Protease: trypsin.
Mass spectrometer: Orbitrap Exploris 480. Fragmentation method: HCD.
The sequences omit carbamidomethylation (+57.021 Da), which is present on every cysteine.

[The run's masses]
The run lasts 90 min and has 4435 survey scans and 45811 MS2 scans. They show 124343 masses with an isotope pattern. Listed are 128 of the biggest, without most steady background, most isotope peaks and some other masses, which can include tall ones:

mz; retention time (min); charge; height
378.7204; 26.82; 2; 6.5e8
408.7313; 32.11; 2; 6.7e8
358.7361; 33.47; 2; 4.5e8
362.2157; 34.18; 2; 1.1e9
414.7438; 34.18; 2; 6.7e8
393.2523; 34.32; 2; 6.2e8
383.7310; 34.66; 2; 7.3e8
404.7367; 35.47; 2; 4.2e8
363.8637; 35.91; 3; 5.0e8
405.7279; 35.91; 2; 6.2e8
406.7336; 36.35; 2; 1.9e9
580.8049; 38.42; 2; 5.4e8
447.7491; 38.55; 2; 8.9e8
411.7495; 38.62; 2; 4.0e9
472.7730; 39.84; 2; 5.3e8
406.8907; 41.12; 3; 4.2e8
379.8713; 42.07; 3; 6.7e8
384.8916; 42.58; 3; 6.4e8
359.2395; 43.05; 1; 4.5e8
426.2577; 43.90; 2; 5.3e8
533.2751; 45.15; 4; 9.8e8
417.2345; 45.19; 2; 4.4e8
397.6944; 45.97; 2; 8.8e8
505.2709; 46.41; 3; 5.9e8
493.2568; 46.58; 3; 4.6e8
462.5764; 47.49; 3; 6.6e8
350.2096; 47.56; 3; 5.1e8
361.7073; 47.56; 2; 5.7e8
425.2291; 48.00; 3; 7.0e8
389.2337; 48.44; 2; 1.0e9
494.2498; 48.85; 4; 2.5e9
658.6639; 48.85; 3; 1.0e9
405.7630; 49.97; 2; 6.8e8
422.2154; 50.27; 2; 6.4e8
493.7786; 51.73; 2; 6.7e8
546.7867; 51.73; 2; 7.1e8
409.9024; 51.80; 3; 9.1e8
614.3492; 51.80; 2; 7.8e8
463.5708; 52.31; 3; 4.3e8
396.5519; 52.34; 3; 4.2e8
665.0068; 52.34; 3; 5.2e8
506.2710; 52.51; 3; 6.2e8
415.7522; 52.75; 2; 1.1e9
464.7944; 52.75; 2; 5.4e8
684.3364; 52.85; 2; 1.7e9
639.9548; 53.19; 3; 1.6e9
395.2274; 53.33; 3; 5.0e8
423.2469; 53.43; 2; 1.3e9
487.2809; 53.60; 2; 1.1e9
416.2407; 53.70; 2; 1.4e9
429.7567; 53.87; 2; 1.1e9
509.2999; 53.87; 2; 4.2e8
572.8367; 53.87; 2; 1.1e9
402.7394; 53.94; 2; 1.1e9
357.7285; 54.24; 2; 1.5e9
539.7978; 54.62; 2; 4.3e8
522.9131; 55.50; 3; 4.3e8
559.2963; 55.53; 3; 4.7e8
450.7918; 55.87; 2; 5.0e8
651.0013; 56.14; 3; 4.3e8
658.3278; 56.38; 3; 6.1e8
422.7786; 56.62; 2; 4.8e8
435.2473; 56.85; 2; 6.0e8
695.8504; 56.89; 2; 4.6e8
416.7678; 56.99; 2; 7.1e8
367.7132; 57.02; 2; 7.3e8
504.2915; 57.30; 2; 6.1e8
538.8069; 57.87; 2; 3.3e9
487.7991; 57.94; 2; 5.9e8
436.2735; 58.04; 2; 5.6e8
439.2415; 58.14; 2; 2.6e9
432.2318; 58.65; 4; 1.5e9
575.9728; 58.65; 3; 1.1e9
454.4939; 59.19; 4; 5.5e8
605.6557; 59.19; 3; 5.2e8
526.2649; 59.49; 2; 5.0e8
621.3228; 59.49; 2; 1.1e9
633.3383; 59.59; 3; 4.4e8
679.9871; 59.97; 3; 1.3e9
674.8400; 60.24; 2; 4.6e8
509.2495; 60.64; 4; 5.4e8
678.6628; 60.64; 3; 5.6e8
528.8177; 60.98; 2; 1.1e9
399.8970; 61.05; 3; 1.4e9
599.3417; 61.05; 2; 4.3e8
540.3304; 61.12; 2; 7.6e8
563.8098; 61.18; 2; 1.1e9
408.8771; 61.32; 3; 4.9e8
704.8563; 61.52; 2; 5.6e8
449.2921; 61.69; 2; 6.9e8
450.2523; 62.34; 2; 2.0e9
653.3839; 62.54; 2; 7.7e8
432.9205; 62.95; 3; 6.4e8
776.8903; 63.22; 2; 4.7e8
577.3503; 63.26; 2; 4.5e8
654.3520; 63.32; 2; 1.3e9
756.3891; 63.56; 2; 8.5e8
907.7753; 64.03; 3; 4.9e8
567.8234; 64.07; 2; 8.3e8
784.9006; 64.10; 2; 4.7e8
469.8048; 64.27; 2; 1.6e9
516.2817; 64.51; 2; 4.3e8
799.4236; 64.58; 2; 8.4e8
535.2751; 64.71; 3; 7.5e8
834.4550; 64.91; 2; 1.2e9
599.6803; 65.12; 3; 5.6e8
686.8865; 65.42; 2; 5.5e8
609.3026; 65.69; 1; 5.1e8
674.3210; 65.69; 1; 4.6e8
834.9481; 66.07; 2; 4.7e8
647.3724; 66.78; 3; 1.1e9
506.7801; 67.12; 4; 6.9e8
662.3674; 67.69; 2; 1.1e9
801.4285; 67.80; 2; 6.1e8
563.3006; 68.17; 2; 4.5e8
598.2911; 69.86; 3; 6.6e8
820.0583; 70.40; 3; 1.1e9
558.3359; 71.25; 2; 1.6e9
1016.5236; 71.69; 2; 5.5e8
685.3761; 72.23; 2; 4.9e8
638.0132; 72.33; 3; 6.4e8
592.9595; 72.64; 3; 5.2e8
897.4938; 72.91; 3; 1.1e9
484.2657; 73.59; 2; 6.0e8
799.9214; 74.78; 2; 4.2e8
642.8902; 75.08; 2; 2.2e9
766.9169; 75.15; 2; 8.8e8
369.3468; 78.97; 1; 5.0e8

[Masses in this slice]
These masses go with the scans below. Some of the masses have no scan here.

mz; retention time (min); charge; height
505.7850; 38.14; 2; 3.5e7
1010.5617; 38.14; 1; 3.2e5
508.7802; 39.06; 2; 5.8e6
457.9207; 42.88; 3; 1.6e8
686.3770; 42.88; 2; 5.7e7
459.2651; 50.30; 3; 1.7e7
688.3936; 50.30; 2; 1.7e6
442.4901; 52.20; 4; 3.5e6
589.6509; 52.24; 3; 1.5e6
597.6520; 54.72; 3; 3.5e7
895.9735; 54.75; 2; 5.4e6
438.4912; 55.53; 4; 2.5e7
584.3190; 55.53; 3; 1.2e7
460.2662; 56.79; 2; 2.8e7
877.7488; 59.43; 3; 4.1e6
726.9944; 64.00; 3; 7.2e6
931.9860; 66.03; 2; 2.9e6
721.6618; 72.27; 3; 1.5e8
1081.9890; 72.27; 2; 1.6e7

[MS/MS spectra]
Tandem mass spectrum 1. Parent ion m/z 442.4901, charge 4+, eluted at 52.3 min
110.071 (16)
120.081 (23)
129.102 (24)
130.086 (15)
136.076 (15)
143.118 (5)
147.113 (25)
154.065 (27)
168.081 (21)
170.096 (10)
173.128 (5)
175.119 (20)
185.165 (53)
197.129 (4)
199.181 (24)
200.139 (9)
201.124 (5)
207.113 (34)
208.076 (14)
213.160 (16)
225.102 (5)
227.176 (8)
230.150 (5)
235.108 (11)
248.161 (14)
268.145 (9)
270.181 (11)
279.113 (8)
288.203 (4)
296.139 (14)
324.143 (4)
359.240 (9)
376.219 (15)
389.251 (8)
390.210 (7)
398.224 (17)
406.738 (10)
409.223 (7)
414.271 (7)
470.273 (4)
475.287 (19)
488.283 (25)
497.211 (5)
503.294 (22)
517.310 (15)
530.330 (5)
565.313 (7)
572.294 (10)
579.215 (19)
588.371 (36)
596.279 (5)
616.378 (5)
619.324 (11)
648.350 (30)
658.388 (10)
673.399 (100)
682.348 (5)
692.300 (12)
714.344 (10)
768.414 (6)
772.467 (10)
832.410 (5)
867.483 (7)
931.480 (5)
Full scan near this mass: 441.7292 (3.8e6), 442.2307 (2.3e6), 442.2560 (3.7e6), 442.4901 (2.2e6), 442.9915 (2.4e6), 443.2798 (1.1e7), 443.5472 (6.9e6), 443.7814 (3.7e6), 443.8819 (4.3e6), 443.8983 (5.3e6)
Fragment assignments:
175.12  y1 +R
572.29  y4 +PYH
832.41  y6 +IM[Oxidation]
931.48  y7 +V
714.34  y12++
227.18  b2 +LL
768.41  y6-CH4SO
867.48  y7-CH4SO
682.35  y12-CH4SO++
199.18  a2
110.07  Imm-H
136.08  Imm-Y
Leading candidate: LLISSNAHVIM[Oxidation]PYHR
Conf.: 90%

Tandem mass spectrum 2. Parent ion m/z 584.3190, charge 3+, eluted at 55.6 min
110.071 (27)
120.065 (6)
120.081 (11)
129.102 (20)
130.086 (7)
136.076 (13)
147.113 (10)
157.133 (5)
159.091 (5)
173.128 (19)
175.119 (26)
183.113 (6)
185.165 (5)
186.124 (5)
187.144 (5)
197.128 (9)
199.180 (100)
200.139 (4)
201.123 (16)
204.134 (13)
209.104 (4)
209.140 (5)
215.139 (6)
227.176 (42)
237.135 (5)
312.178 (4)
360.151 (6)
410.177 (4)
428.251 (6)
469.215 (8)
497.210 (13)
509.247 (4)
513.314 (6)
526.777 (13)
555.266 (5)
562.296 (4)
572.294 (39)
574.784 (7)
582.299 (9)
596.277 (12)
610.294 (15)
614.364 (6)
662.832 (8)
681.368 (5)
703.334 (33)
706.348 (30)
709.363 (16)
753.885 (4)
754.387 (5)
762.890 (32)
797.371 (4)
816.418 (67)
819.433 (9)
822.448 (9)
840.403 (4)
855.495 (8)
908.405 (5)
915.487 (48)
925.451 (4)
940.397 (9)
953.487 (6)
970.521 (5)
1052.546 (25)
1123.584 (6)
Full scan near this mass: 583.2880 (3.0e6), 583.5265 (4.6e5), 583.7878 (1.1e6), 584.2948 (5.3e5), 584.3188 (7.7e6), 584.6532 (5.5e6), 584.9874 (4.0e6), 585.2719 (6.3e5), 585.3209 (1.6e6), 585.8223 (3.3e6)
Relative to scan 1, this peptide measures about 16.00 Da lighter. Shared peaks include scan 1's b2, y1 and y4. Moved by the same mass, divided by the ion's charge: that scan's y6 to 816.42, y7 to 915.49, y12++ to 706.35.
Fragment assignments:
175.12  y1 +R
312.18  y2 +H
572.29  y4 +PY
703.33  y5 +M
816.42  y6 +I
915.49  y7 +V
1052.55  y8 +H
526.78  y8++
1123.58  y9 +A
562.30  y9++
662.83  y11++ +SN
706.35  y12++ +S
762.89  y13++ +I
819.43  y14++ +L
227.18  b2 +LL
555.27  y4-NH3
753.89  y13-H2O++
199.18  a2
173.13  internal IS-CO
183.11  internal IS-H2O
201.12  internal IS
209.10  internal AH
209.14  internal HV-CO
237.14  internal HV
360.15  internal SSNA
410.18  internal SNAH
110.07  Imm-H
136.08  Imm-Y
754.39  y13-H2O++ isotope
Leading candidate: LLISSNAHVIMPYHR
Conf.: 99%

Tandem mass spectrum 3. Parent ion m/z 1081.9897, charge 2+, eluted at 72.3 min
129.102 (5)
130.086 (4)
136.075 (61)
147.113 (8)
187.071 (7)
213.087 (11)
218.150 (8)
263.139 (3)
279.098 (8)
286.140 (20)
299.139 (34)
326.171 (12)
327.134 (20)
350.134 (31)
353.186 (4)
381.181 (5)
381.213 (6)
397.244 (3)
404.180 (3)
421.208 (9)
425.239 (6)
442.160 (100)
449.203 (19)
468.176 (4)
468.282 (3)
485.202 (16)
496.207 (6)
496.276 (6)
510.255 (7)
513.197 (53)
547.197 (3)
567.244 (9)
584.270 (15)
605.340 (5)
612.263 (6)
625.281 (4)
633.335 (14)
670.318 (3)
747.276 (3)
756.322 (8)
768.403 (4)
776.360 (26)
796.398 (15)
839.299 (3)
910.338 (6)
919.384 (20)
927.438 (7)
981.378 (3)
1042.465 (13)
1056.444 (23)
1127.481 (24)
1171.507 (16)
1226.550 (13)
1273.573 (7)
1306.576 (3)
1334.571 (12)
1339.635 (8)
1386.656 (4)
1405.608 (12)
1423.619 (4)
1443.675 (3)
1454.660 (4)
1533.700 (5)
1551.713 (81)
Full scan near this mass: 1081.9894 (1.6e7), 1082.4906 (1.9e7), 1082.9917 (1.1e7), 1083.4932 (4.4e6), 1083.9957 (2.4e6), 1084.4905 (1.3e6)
Fragment assignments:
147.11  y1 +K
218.15  y2 +A
381.21  y3 +Y
510.26  y4 +E
625.28  y5 +D
756.32  y6 +M
919.38  y7 +Y
1056.44  y8 +H
1127.48  y9 +A
1226.55  y10 +V
1339.64  y11 +I
670.32  y11++
1454.66  y12 +D
1551.71  y13 +P
776.36  y13++
327.13  b2 +YY
442.16  b3 +D
513.20  b4 +A
612.26  b5 +V
129.10  y1-H2O
130.09  y1-NH3
1533.70  y13-H2O
299.14  a2
485.20  a4
584.27  a5
187.07  internal DA
213.09  internal PD
279.10  internal YD
286.14  internal DAV
326.17  internal PDI
350.13  internal YDA
425.24  internal VPDI
449.20  internal YDAV
496.28  internal PDIVA
547.20  internal HYMD
633.34  internal PDIVAH
136.08  Imm-Y
Leading candidate: YYDAVPDIVAHYMDEYAK
Conf.: 99%

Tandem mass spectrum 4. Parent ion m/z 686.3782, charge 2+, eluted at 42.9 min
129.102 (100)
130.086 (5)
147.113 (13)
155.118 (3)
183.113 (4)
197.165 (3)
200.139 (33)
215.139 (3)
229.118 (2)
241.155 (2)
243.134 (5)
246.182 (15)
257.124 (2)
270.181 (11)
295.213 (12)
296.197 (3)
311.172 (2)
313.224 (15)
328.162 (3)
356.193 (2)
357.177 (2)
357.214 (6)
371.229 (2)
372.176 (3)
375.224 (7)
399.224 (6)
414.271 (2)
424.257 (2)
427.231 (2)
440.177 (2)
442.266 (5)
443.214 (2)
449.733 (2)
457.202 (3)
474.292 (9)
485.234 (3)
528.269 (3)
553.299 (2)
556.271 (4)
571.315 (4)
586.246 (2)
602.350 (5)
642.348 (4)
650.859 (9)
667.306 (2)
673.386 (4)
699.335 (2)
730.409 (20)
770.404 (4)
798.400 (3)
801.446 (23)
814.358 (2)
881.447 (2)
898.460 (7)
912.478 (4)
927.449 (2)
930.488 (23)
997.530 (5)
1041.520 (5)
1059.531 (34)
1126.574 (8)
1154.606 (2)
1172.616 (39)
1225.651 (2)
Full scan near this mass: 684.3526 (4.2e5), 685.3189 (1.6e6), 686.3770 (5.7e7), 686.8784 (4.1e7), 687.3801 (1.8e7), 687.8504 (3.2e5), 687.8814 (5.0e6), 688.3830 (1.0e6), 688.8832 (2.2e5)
Fragment assignments:
147.11  y1 +K
246.18  y2 +V
375.22  y3 +E
474.29  y4 +V
602.35  y5 +Q
673.39  y6 +A
730.41  y7 +G
801.45  y8 +A
930.49  y9 +E
1059.53  y10 +E
1172.62  y11 +L
650.86  y12++ +K
200.14  b2 +AK
313.22  b3 +L
442.27  b4 +E
642.35  b6 +EA
770.40  b8 +GA
898.46  b9 +Q
449.73  b9++
997.53  b10 +V
1126.57  b11 +E
1225.65  b12 +V
129.10  y1-H2O
130.09  y1-NH3
357.21  y3-H2O
912.48  y9-H2O
1041.52  y10-H2O
1154.61  y11-H2O
183.11  b2-NH3
295.21  b3-H2O
296.20  b3-NH3
424.26  b4-H2O
553.30  b5-H2O
414.27  a4
215.14  internal LE-CO
229.12  internal VE
243.13  internal LE
257.12  internal GAQ
328.16  internal AGAQ
356.19  internal GAQV
357.18  internal QVE
371.23  internal KLE
372.18  internal LEE
443.21  internal LEEA
Leading candidate: AKLEEAGAQVEVK
Conf.: 99%

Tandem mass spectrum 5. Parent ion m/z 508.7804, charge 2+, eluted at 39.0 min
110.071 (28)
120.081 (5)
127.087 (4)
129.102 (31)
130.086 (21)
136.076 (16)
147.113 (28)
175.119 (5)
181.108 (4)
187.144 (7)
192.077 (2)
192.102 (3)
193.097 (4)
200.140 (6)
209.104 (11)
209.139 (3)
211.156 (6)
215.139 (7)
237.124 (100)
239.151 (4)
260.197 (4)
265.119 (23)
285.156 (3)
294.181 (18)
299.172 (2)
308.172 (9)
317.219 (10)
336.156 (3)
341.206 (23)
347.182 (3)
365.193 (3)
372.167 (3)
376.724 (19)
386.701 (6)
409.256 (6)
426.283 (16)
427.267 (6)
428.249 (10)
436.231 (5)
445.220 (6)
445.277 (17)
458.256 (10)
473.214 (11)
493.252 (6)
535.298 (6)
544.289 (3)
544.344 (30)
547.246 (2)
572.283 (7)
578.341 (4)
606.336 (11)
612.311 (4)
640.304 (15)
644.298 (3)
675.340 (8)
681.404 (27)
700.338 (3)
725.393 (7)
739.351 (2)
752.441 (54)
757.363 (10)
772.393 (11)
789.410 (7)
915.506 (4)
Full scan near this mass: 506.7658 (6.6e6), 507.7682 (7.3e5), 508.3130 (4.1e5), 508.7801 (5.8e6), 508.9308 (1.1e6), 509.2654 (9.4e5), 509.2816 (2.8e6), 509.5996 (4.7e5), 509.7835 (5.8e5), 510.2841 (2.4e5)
Fragment assignments:
147.11  y1 +K
260.20  y2 +L
317.22  y3 +G
445.28  y4 +Q
544.34  y5 +V
681.40  y6 +H
341.21  y6++
752.44  y7 +A
376.72  y7++
915.51  y8 +Y
458.26  y8++
265.12  b2 +TY
336.16  b3 +A
473.21  b4 +H
572.28  b5 +V
700.34  b6 +Q
757.36  b7 +G
129.10  y1-H2O
130.09  y1-NH3
427.27  y4-H2O
428.25  y4-NH3
739.35  b7-H2O
237.12  a2
445.22  a4
544.29  a5
181.11  internal AH-CO
209.10  internal AH
285.16  internal VQG
299.17  internal QGL
308.17  internal AHV
365.19  internal HVQ
372.17  internal YAH
436.23  internal AHVQ
110.07  Imm-H
136.08  Imm-Y
Leading candidate: TYAHVQGLK
Conf.: 99%

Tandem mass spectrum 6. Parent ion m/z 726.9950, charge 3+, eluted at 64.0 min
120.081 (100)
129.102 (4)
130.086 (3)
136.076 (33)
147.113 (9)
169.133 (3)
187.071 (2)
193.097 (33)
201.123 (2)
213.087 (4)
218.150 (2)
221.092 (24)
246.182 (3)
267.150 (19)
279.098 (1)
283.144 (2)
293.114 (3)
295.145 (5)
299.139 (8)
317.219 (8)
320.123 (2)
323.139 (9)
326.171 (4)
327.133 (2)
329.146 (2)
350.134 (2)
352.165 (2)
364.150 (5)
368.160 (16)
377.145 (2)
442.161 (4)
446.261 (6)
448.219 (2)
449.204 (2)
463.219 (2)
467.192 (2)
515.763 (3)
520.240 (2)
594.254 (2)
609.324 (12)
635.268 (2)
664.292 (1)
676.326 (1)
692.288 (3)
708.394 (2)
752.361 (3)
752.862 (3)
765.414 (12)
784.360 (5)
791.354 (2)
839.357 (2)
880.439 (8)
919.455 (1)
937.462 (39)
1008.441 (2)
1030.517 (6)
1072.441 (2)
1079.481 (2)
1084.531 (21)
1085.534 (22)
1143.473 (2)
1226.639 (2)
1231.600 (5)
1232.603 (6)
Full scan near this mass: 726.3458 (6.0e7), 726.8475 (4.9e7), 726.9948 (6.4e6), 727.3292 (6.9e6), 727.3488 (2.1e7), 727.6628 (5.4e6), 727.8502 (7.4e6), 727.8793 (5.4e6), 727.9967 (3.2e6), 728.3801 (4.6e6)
Against scan 3, this peptide measures about 16.00 Da heavier. Recurring here: that scan's b2, b3, y1 and y2. Shifted by that mass, divided by the ion's charge: scan 3's y8 to 1072.44, y9 to 1143.47, y13++ to 784.36.
Fragment assignments:
147.11  y1 +K
218.15  y2 +A
1072.44  y8
1143.47  y9 +A
784.36  y13++
327.13  b2 +YY
442.16  b3 +D
129.10  y1-H2O
130.09  y1-NH3
201.12  y2-NH3
1008.44  y8-CH4SO
1079.48  y9-CH4SO
752.36  y13-CH4SO++
594.25  b5-H2O
299.14  a2
136.08  Imm-Y
752.86  y13-CH4SO++ isotope
Leading candidate: YYDAVPDIVAHYM[Oxidation]DEYAK
Conf.: 90%
Likely co-fragmented peptide: GYFFGDGVYEAVK/2 at m/z 726.35, with b2 221.09, y2 246.18, y3 317.22, b3 368.16, y4 446.26, y5 609.32, y6 708.39, y7 765.41, y8 880.44, y9 937.46, y10 1084.53, y11 1231.60

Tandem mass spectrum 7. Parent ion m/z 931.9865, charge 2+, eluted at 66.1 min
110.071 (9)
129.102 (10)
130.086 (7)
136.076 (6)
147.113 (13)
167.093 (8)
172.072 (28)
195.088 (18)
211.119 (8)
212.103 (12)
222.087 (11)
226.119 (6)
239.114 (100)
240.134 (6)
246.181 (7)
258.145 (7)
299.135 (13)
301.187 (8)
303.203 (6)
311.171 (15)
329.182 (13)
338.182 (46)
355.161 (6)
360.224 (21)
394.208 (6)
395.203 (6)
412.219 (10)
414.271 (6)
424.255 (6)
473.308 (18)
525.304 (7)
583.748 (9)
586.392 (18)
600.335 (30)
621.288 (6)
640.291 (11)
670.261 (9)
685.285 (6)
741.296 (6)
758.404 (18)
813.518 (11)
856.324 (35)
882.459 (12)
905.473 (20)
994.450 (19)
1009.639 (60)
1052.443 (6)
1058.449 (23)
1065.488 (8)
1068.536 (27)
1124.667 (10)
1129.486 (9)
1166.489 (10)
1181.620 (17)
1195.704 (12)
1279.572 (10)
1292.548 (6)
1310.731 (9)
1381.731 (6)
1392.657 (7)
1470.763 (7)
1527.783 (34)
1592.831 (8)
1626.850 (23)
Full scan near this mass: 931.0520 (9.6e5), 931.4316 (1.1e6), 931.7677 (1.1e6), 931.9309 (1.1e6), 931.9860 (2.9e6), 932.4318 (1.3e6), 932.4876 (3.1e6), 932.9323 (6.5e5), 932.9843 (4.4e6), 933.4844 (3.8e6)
Fragment assignments:
147.11  y1 +K
246.18  y2 +V
600.34  y5 +PQE
758.40  y7 +GT
905.47  y8 +F
1068.54  y9 +Y
1181.62  y10 +L
1381.73  y12 +SL
1592.83  y14 +PN
172.07  b2 +GN
129.10  y1-H2O
130.09  y1-NH3
299.14  internal PNS
311.17  internal NVP
355.16  internal PQE
412.22  internal PNSL
525.30  internal PNSLL
136.08  Imm-Y
Leading candidate: GNVPNSLLYFGTPQEVK
Conf.: 99%

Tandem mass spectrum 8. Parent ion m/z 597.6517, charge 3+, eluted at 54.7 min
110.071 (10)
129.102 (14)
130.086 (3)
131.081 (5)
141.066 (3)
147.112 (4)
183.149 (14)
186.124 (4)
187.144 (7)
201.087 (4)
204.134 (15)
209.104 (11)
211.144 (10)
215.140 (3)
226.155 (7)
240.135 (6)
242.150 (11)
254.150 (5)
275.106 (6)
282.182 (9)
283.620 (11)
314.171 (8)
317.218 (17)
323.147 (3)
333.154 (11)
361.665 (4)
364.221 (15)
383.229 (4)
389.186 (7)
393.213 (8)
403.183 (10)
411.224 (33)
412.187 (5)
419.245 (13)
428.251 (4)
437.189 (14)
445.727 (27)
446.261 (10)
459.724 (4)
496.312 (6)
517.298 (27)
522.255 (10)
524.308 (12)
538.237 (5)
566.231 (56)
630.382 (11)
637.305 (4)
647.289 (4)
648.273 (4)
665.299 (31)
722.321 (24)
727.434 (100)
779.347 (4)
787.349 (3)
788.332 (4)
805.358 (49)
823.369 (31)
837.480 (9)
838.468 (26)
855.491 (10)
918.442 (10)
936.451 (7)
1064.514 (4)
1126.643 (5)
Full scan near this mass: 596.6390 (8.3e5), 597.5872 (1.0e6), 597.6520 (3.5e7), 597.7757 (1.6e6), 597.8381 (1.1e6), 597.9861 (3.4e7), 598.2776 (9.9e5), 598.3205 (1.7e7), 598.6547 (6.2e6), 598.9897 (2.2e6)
Fragment assignments:
147.11  y1 +K
204.13  y2 +G
317.22  y3 +I
446.26  y4 +E
517.30  y5 +A
630.38  y6 +I
727.43  y7 +P
364.22  y7++
855.49  y8 +Q
428.25  y8++
1126.64  y11 +GTI
209.10  b2 +HA
323.15  b3 +N
437.19  b4 +N
566.23  b5 +E
283.62  b5++
665.30  b6 +V
333.15  b6++
722.32  b7 +G
361.67  b7++
823.37  b8 +T
412.19  b8++
936.45  b9 +I
1064.51  b10 +Q
129.10  y1-H2O
130.09  y1-NH3
186.12  y2-H2O
837.48  y8-H2O
838.47  y8-NH3
419.25  y8-H2O++
275.11  b5-NH3++
647.29  b6-H2O
648.27  b6-NH3
805.36  b8-H2O
403.18  b8-H2O++
918.44  b9-H2O
459.72  b9-H2O++
538.24  a5
637.31  a6
183.15  internal PI-CO
187.14  internal TI-CO
201.09  internal AE
211.14  internal PI
215.14  internal TI
242.15  internal IQ
282.18  internal PIA
314.17  internal IAE
411.22  internal PIAE
524.31  internal PIAEI
110.07  Imm-H
Leading candidate: HANNEVGTIQPIAEIGK
Conf.: 99%

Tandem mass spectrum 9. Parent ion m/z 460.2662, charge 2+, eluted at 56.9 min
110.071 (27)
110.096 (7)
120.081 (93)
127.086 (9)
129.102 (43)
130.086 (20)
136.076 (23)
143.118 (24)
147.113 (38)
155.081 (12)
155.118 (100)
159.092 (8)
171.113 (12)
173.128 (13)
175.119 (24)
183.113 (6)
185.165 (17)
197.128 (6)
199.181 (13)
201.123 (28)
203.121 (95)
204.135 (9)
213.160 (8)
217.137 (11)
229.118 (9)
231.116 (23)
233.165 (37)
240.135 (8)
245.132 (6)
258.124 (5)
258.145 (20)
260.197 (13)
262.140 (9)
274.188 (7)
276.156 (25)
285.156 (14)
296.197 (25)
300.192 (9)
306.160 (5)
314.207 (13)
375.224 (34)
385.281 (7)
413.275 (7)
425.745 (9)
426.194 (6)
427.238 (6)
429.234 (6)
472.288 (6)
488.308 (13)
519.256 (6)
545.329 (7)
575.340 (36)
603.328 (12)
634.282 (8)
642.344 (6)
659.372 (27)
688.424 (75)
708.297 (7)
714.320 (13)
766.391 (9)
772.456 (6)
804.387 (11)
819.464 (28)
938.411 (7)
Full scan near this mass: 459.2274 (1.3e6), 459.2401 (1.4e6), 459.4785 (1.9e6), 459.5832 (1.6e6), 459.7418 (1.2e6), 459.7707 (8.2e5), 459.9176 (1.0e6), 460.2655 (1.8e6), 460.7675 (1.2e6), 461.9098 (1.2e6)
Fragment assignments:
147.11  y1 +K
262.14  y2 +D
375.22  y3 +L
488.31  y4 +I
545.33  y5 +G
659.37  y6 +N
772.46  y7 +I
129.10  y1-H2O
130.09  y1-NH3
642.34  y6-NH3
233.17  a2
285.16  internal ING
120.08  Imm-F
Leading candidate: FINGILDK
Conf.: 99%

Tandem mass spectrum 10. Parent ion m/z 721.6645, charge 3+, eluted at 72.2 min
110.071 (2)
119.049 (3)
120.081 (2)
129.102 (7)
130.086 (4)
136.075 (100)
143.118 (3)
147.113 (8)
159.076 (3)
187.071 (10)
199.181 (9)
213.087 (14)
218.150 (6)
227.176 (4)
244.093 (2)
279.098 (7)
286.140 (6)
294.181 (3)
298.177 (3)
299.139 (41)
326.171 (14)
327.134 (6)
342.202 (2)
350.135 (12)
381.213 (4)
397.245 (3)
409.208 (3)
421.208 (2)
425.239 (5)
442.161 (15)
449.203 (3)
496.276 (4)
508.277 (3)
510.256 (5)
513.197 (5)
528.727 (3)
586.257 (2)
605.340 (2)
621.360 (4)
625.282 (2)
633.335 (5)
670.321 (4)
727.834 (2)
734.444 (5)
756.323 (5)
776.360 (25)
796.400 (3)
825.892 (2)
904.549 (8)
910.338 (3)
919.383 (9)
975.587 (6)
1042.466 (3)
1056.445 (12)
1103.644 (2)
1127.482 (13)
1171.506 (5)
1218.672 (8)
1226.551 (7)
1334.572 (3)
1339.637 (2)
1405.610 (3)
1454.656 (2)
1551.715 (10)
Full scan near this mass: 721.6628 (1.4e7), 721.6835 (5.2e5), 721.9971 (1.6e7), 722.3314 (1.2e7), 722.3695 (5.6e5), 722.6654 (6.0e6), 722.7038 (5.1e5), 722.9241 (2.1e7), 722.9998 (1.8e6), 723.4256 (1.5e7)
Same neutral mass as scan 3, in a different charge state and at about the same time. Shared peaks include scan 3's y8, y9, y10, y11, y11++, y12, y13 and y13++.
Fragment assignments:
147.11  y1 +K
218.15  y2 +A
381.21  y3 +Y
510.26  y4 +E
625.28  y5 +D
756.32  y6 +M
919.38  y7 +Y
1056.45  y8 +H
528.73  y8++
1127.48  y9 +A
1226.55  y10 +V
1339.64  y11 +I
670.32  y11++
1454.66  y12 +D
727.83  y12++
1551.72  y13 +P
776.36  y13++
825.89  y14++ +V
327.13  b2 +YY
442.16  b3 +D
513.20  b4 +A
129.10  y1-H2O
130.09  y1-NH3
299.14  a2
159.08  internal DA-CO
187.07  internal DA
213.09  internal PD
279.10  internal YD
286.14  internal DAV
326.17  internal PDI
350.14  internal YDA
425.24  internal VPDI
449.20  internal YDAV
496.28  internal PDIVA
633.34  internal PDIVAH
110.07  Imm-H
136.08  Imm-Y
Leading candidate: YYDAVPDIVAHYMDEYAK
Conf.: 99%

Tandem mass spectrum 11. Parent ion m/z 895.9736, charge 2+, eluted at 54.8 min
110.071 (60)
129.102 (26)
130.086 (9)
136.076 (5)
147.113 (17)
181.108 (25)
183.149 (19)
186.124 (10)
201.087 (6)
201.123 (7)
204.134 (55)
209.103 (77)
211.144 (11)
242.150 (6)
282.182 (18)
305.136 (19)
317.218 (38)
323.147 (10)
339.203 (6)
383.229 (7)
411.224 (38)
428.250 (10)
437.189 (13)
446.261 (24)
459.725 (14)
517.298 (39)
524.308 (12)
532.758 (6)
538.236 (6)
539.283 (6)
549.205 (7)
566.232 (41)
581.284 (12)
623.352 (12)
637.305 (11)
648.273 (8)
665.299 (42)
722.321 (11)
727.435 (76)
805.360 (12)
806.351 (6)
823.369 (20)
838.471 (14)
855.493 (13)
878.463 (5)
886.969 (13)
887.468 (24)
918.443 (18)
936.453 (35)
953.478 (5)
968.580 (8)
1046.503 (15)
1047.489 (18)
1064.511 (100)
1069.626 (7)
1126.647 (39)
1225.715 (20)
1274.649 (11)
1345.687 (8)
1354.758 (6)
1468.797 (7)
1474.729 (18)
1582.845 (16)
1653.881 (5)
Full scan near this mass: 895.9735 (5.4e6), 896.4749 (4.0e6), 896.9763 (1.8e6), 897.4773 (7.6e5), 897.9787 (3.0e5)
Same neutral mass as scan 8, in a different charge state and at about the same time. Shared peaks include that scan's y2, y3, y4, y5, y7, y8, y8++ and y11.
Fragment assignments:
147.11  y1 +K
204.13  y2 +G
317.22  y3 +I
446.26  y4 +E
517.30  y5 +A
727.44  y7 +PI
855.49  y8 +Q
428.25  y8++
968.58  y9 +I
1069.63  y10 +T
1126.65  y11 +G
1225.72  y12 +V
1354.76  y13 +E
1468.80  y14 +N
1582.85  y15 +N
1653.88  y16 +A
209.10  b2 +HA
323.15  b3 +N
437.19  b4 +N
566.23  b5 +E
665.30  b6 +V
722.32  b7 +G
823.37  b8 +T
936.45  b9 +I
1064.51  b10 +Q
532.76  b10++
581.28  b11++ +P
1274.65  b12 +I
1345.69  b13 +A
1474.73  b14 +E
129.10  y1-H2O
130.09  y1-NH3
186.12  y2-H2O
838.47  y8-NH3
305.14  b3-H2O
549.21  b5-NH3
648.27  b6-NH3
805.36  b8-H2O
918.44  b9-H2O
459.73  b9-H2O++
1046.50  b10-H2O
1047.49  b10-NH3
181.11  a2
538.24  a5
637.31  a6
886.97  parent-H2O++
887.47  parent-NH3++
183.15  internal PI-CO
201.09  internal AE
211.14  internal PI
242.15  internal IQ
282.18  internal PIA
339.20  internal IQP
411.22  internal PIAE
524.31  internal PIAEI
110.07  Imm-H
Leading candidate: HANNEVGTIQPIAEIGK
Conf.: 99%

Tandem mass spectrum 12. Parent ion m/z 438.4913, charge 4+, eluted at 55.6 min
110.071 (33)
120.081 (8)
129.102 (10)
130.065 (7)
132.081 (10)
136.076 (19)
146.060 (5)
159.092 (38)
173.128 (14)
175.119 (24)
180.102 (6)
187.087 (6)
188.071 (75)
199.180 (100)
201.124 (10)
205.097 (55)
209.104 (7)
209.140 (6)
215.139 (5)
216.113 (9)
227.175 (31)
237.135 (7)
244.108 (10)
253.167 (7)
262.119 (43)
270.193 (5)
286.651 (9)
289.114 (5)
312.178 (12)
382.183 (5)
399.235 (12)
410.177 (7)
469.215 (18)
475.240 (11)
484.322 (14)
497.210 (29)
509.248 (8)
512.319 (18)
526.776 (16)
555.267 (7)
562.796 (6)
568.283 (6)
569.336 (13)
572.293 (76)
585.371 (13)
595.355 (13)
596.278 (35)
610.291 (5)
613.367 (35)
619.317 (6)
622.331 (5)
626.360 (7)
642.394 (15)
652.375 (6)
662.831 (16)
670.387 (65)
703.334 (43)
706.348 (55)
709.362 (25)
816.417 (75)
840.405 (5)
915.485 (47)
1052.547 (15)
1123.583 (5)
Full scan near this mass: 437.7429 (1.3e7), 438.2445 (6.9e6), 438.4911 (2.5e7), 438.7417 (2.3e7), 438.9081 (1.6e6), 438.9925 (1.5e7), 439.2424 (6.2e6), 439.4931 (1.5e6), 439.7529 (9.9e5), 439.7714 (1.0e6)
The same neutral mass as scan 2, at another charge and at about the same time. Shared peaks include scan 2's y5, y6, y7, y8, y8++, y9, y11++ and y12++.
Fragment assignments:
175.12  y1 +R
312.18  y2 +H
475.24  y3 +Y
572.29  y4 +P
286.65  y4++
703.33  y5 +M
816.42  y6 +I
915.49  y7 +V
1052.55  y8 +H
526.78  y8++
1123.58  y9 +A
619.32  y10++ +N
662.83  y11++ +S
706.35  y12++ +S
227.18  b2 +LL
555.27  y4-NH3
199.18  a2
173.13  internal IS-CO
201.12  internal IS
209.10  internal AH
209.14  internal HV-CO
237.14  internal HV
289.11  internal SSN
410.18  internal SNAH
110.07  Imm-H
136.08  Imm-Y
Leading candidate: LLISSNAHVIMPYHR
Conf.: 99%

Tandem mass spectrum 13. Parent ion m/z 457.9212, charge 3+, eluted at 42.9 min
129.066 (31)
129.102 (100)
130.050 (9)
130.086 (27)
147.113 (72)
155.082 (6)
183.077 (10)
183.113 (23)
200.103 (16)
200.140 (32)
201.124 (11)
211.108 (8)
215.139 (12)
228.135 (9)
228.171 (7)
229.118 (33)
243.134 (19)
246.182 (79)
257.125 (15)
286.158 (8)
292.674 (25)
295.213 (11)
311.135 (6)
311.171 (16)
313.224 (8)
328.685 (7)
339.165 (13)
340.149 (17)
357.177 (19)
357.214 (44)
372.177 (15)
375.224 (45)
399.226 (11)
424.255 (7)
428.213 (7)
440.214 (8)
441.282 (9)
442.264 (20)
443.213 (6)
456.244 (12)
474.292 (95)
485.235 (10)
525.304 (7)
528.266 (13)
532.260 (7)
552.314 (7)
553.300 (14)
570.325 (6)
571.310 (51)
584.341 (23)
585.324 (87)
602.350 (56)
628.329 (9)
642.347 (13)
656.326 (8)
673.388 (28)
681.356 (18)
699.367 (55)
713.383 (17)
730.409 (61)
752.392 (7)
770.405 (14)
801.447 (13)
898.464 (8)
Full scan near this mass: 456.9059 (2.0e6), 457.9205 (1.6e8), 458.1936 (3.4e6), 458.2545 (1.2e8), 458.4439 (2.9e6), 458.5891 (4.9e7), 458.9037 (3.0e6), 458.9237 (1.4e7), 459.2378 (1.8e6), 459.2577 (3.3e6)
Same neutral mass as scan 4, in a different charge state and at about the same time. The peaks in common include that scan's y1, y2, y3, y4, y5, y6, y7 and y8.
Fragment assignments:
147.11  y1 +K
246.18  y2 +V
375.22  y3 +E
474.29  y4 +V
602.35  y5 +Q
673.39  y6 +A
730.41  y7 +G
801.45  y8 +A
200.14  b2 +AK
313.22  b3 +L
442.26  b4 +E
571.31  b5 +E
286.16  b5++
642.35  b6 +A
699.37  b7 +G
770.41  b8 +A
898.46  b9 +Q
129.10  y1-H2O
130.09  y1-NH3
228.17  y2-H2O
357.21  y3-H2O
584.34  y5-H2O
585.32  y5-NH3
292.67  y5-H2O++
328.69  y6-NH3++
713.38  y7-NH3
183.11  b2-NH3
295.21  b3-H2O
424.26  b4-H2O
553.30  b5-H2O
681.36  b7-H2O
752.39  b8-H2O
129.07  internal AG
200.10  internal AQ
201.12  internal VE-CO
211.11  internal VE-H2O
215.14  internal LE-CO
228.14  internal QV
229.12  internal VE
243.13  internal LE
257.13  internal GAQ
339.17  internal QVE-H2O
357.18  internal QVE
372.18  internal LEE
428.21  internal AQVE
443.21  internal LEEA
456.24  internal QVEV
Leading candidate: AKLEEAGAQVEVK
Conf.: 99%

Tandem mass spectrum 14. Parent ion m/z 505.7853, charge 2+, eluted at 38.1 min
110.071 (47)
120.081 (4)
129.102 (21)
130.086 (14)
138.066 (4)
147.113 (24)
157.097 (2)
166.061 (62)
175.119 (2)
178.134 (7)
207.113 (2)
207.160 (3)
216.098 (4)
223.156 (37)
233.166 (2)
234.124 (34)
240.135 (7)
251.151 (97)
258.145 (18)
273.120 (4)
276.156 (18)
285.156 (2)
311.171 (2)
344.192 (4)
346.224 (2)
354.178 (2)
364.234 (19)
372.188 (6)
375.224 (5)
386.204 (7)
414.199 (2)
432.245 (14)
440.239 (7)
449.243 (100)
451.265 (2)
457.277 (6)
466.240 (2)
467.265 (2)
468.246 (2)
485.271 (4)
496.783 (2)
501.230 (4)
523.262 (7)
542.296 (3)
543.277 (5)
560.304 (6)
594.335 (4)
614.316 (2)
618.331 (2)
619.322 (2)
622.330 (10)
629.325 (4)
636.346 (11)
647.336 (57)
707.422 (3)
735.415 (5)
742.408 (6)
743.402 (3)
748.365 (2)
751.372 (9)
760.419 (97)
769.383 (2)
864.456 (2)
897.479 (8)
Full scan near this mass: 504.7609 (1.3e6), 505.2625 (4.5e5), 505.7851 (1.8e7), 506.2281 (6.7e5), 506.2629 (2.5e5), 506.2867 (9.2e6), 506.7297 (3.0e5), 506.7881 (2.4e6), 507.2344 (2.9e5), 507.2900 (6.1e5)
Fragment assignments:
147.11  y1 +K
276.16  y2 +E
375.22  y3 +V
432.25  y4 +G
560.30  y5 +Q
647.34  y6 +S
760.42  y7 +L
897.48  y8 +H
449.24  y8++
251.15  b2 +IH
364.23  b3 +L
451.27  b4 +S
636.35  b6 +QG
735.42  b7 +V
864.46  b8 +E
129.10  y1-H2O
130.09  y1-NH3
258.15  y2-H2O
542.30  y5-H2O
543.28  y5-NH3
629.33  y6-H2O
742.41  y7-H2O
440.24  y8-H2O++
346.22  b3-H2O
618.33  b6-H2O
619.32  b6-NH3
223.16  a2
707.42  a7
496.78  parent-H2O++
157.10  internal GV
216.10  internal SQ
273.12  internal SQG
285.16  internal QGV
372.19  internal SQGV
386.20  internal LSQG
414.20  internal QGVE
466.24  internal HLSQ
110.07  Imm-H
Leading candidate: IHLSQGVEK
Conf.: 99%

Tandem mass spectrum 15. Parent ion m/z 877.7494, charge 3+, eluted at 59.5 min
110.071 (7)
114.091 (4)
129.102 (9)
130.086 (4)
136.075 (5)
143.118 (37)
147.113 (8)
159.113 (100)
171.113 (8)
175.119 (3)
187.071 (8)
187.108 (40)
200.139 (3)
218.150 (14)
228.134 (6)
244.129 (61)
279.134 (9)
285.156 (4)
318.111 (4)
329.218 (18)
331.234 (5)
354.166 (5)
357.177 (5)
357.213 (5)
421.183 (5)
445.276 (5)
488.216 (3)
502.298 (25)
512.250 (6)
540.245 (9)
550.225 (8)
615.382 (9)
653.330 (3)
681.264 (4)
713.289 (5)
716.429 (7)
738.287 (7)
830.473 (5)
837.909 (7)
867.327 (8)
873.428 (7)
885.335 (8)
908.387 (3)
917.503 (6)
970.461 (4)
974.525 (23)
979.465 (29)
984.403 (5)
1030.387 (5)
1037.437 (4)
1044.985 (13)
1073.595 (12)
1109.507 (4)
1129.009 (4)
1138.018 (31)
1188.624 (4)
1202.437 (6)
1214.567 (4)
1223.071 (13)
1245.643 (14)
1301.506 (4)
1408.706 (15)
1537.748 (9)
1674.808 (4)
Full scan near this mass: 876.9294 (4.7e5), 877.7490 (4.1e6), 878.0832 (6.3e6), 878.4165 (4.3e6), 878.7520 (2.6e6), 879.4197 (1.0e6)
Fragment assignments:
147.11  y1 +K
218.15  y2 +A
331.23  y3 +I
445.28  y4 +N
502.30  y5 +G
615.38  y6 +I
716.43  y7 +T
830.47  y8 +N
917.50  y9 +S
974.53  y10 +G
1073.60  y11 +V
1188.62  y12 +D
1245.64  y13 +G
1408.71  y14 +Y
1537.75  y15 +E
1674.81  y16 +H
837.91  y16++
873.43  y17++ +A
979.47  y19++ +PD
1044.99  y20++ +M
1109.51  y21++ +E
1138.02  y22++ +G
1223.07  y24++ +GI
187.11  b2 +SV
244.13  b3 +G
357.21  b4 +I
129.10  y1-H2O
130.09  y1-NH3
200.14  y2-H2O
970.46  y19-H2O++
1129.01  y22-H2O++
1214.57  y24-NH3++
159.11  a2
329.22  a4
143.12  internal GI-CO
171.11  internal GI
187.07  internal GE
228.13  internal NI
285.16  internal IGN
318.11  internal GEM
357.18  internal GIGE
421.18  internal PDAH
550.23  internal PDAHE
713.29  internal PDAHEY
110.07  Imm-H
136.08  Imm-Y
Leading candidate: SVGIGEMPDAHEYGDVGSNTIGNIAK
Conf.: 99%

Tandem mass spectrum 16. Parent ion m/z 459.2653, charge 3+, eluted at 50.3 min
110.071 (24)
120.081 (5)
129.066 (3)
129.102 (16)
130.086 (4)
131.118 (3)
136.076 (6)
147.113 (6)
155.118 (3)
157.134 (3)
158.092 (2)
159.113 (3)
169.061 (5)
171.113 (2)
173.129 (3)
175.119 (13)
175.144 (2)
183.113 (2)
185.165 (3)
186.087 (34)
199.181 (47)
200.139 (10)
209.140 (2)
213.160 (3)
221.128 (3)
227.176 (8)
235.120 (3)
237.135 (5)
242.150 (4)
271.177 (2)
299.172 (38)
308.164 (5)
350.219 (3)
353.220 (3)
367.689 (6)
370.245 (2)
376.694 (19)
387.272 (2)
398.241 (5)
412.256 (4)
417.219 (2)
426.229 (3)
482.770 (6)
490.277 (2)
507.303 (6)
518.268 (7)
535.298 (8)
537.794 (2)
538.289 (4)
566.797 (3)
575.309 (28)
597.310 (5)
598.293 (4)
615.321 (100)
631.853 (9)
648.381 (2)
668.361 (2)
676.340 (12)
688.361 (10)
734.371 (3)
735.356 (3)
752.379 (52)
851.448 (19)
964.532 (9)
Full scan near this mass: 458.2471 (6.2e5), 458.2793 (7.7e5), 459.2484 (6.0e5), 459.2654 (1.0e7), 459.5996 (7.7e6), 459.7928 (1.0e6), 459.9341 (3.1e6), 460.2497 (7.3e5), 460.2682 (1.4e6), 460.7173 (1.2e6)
Fragment assignments:
175.12  y1 +R
417.22  y3 +QN
518.27  y4 +T
615.32  y5 +P
308.16  y5++
752.38  y6 +H
376.69  y6++
851.45  y7 +V
426.23  y7++
964.53  y8 +L
482.77  y8++
575.31  y10++ +GQ
631.85  y11++ +L
227.18  b2 +LL
412.26  b4 +GQ
158.09  y1-NH3
597.31  y5-H2O
598.29  y5-NH3
734.37  y6-H2O
735.36  y6-NH3
367.69  y6-H2O++
537.79  y9-H2O++
538.29  y9-NH3++
566.80  y10-NH3++
199.18  a2
171.11  internal LG
185.17  internal LV-CO
186.09  internal GQ
209.14  internal VH-CO
213.16  internal LV
235.12  internal HP
237.14  internal VH
242.15  internal QL
299.17  internal LGQ
350.22  internal LVH
398.24  internal GQLV
110.07  Imm-H
Leading candidate: LLGQLVHPTQNR
Conf.: 99%

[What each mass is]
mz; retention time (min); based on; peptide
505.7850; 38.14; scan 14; IHLSQGVEK
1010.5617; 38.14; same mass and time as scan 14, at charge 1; IHLSQGVEK
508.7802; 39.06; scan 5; TYAHVQGLK
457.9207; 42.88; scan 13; AKLEEAGAQVEVK
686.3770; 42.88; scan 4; AKLEEAGAQVEVK
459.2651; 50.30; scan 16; LLGQLVHPTQNR
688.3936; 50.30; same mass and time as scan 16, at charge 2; LLGQLVHPTQNR
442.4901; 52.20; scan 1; LLISSNAHVIM[Oxidation]PYHR
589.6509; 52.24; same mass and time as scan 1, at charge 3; LLISSNAHVIM[Oxidation]PYHR
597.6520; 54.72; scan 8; HANNEVGTIQPIAEIGK
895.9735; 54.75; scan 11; HANNEVGTIQPIAEIGK
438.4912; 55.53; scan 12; LLISSNAHVIMPYHR
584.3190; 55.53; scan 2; LLISSNAHVIMPYHR
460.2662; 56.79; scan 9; FINGILDK
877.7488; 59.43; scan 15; SVGIGEMPDAHEYGDVGSNTIGNIAK
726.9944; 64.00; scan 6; YYDAVPDIVAHYM[Oxidation]DEYAK
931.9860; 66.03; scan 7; GNVPNSLLYFGTPQEVK
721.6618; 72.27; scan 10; YYDAVPDIVAHYMDEYAK
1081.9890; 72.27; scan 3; YYDAVPDIVAHYMDEYAK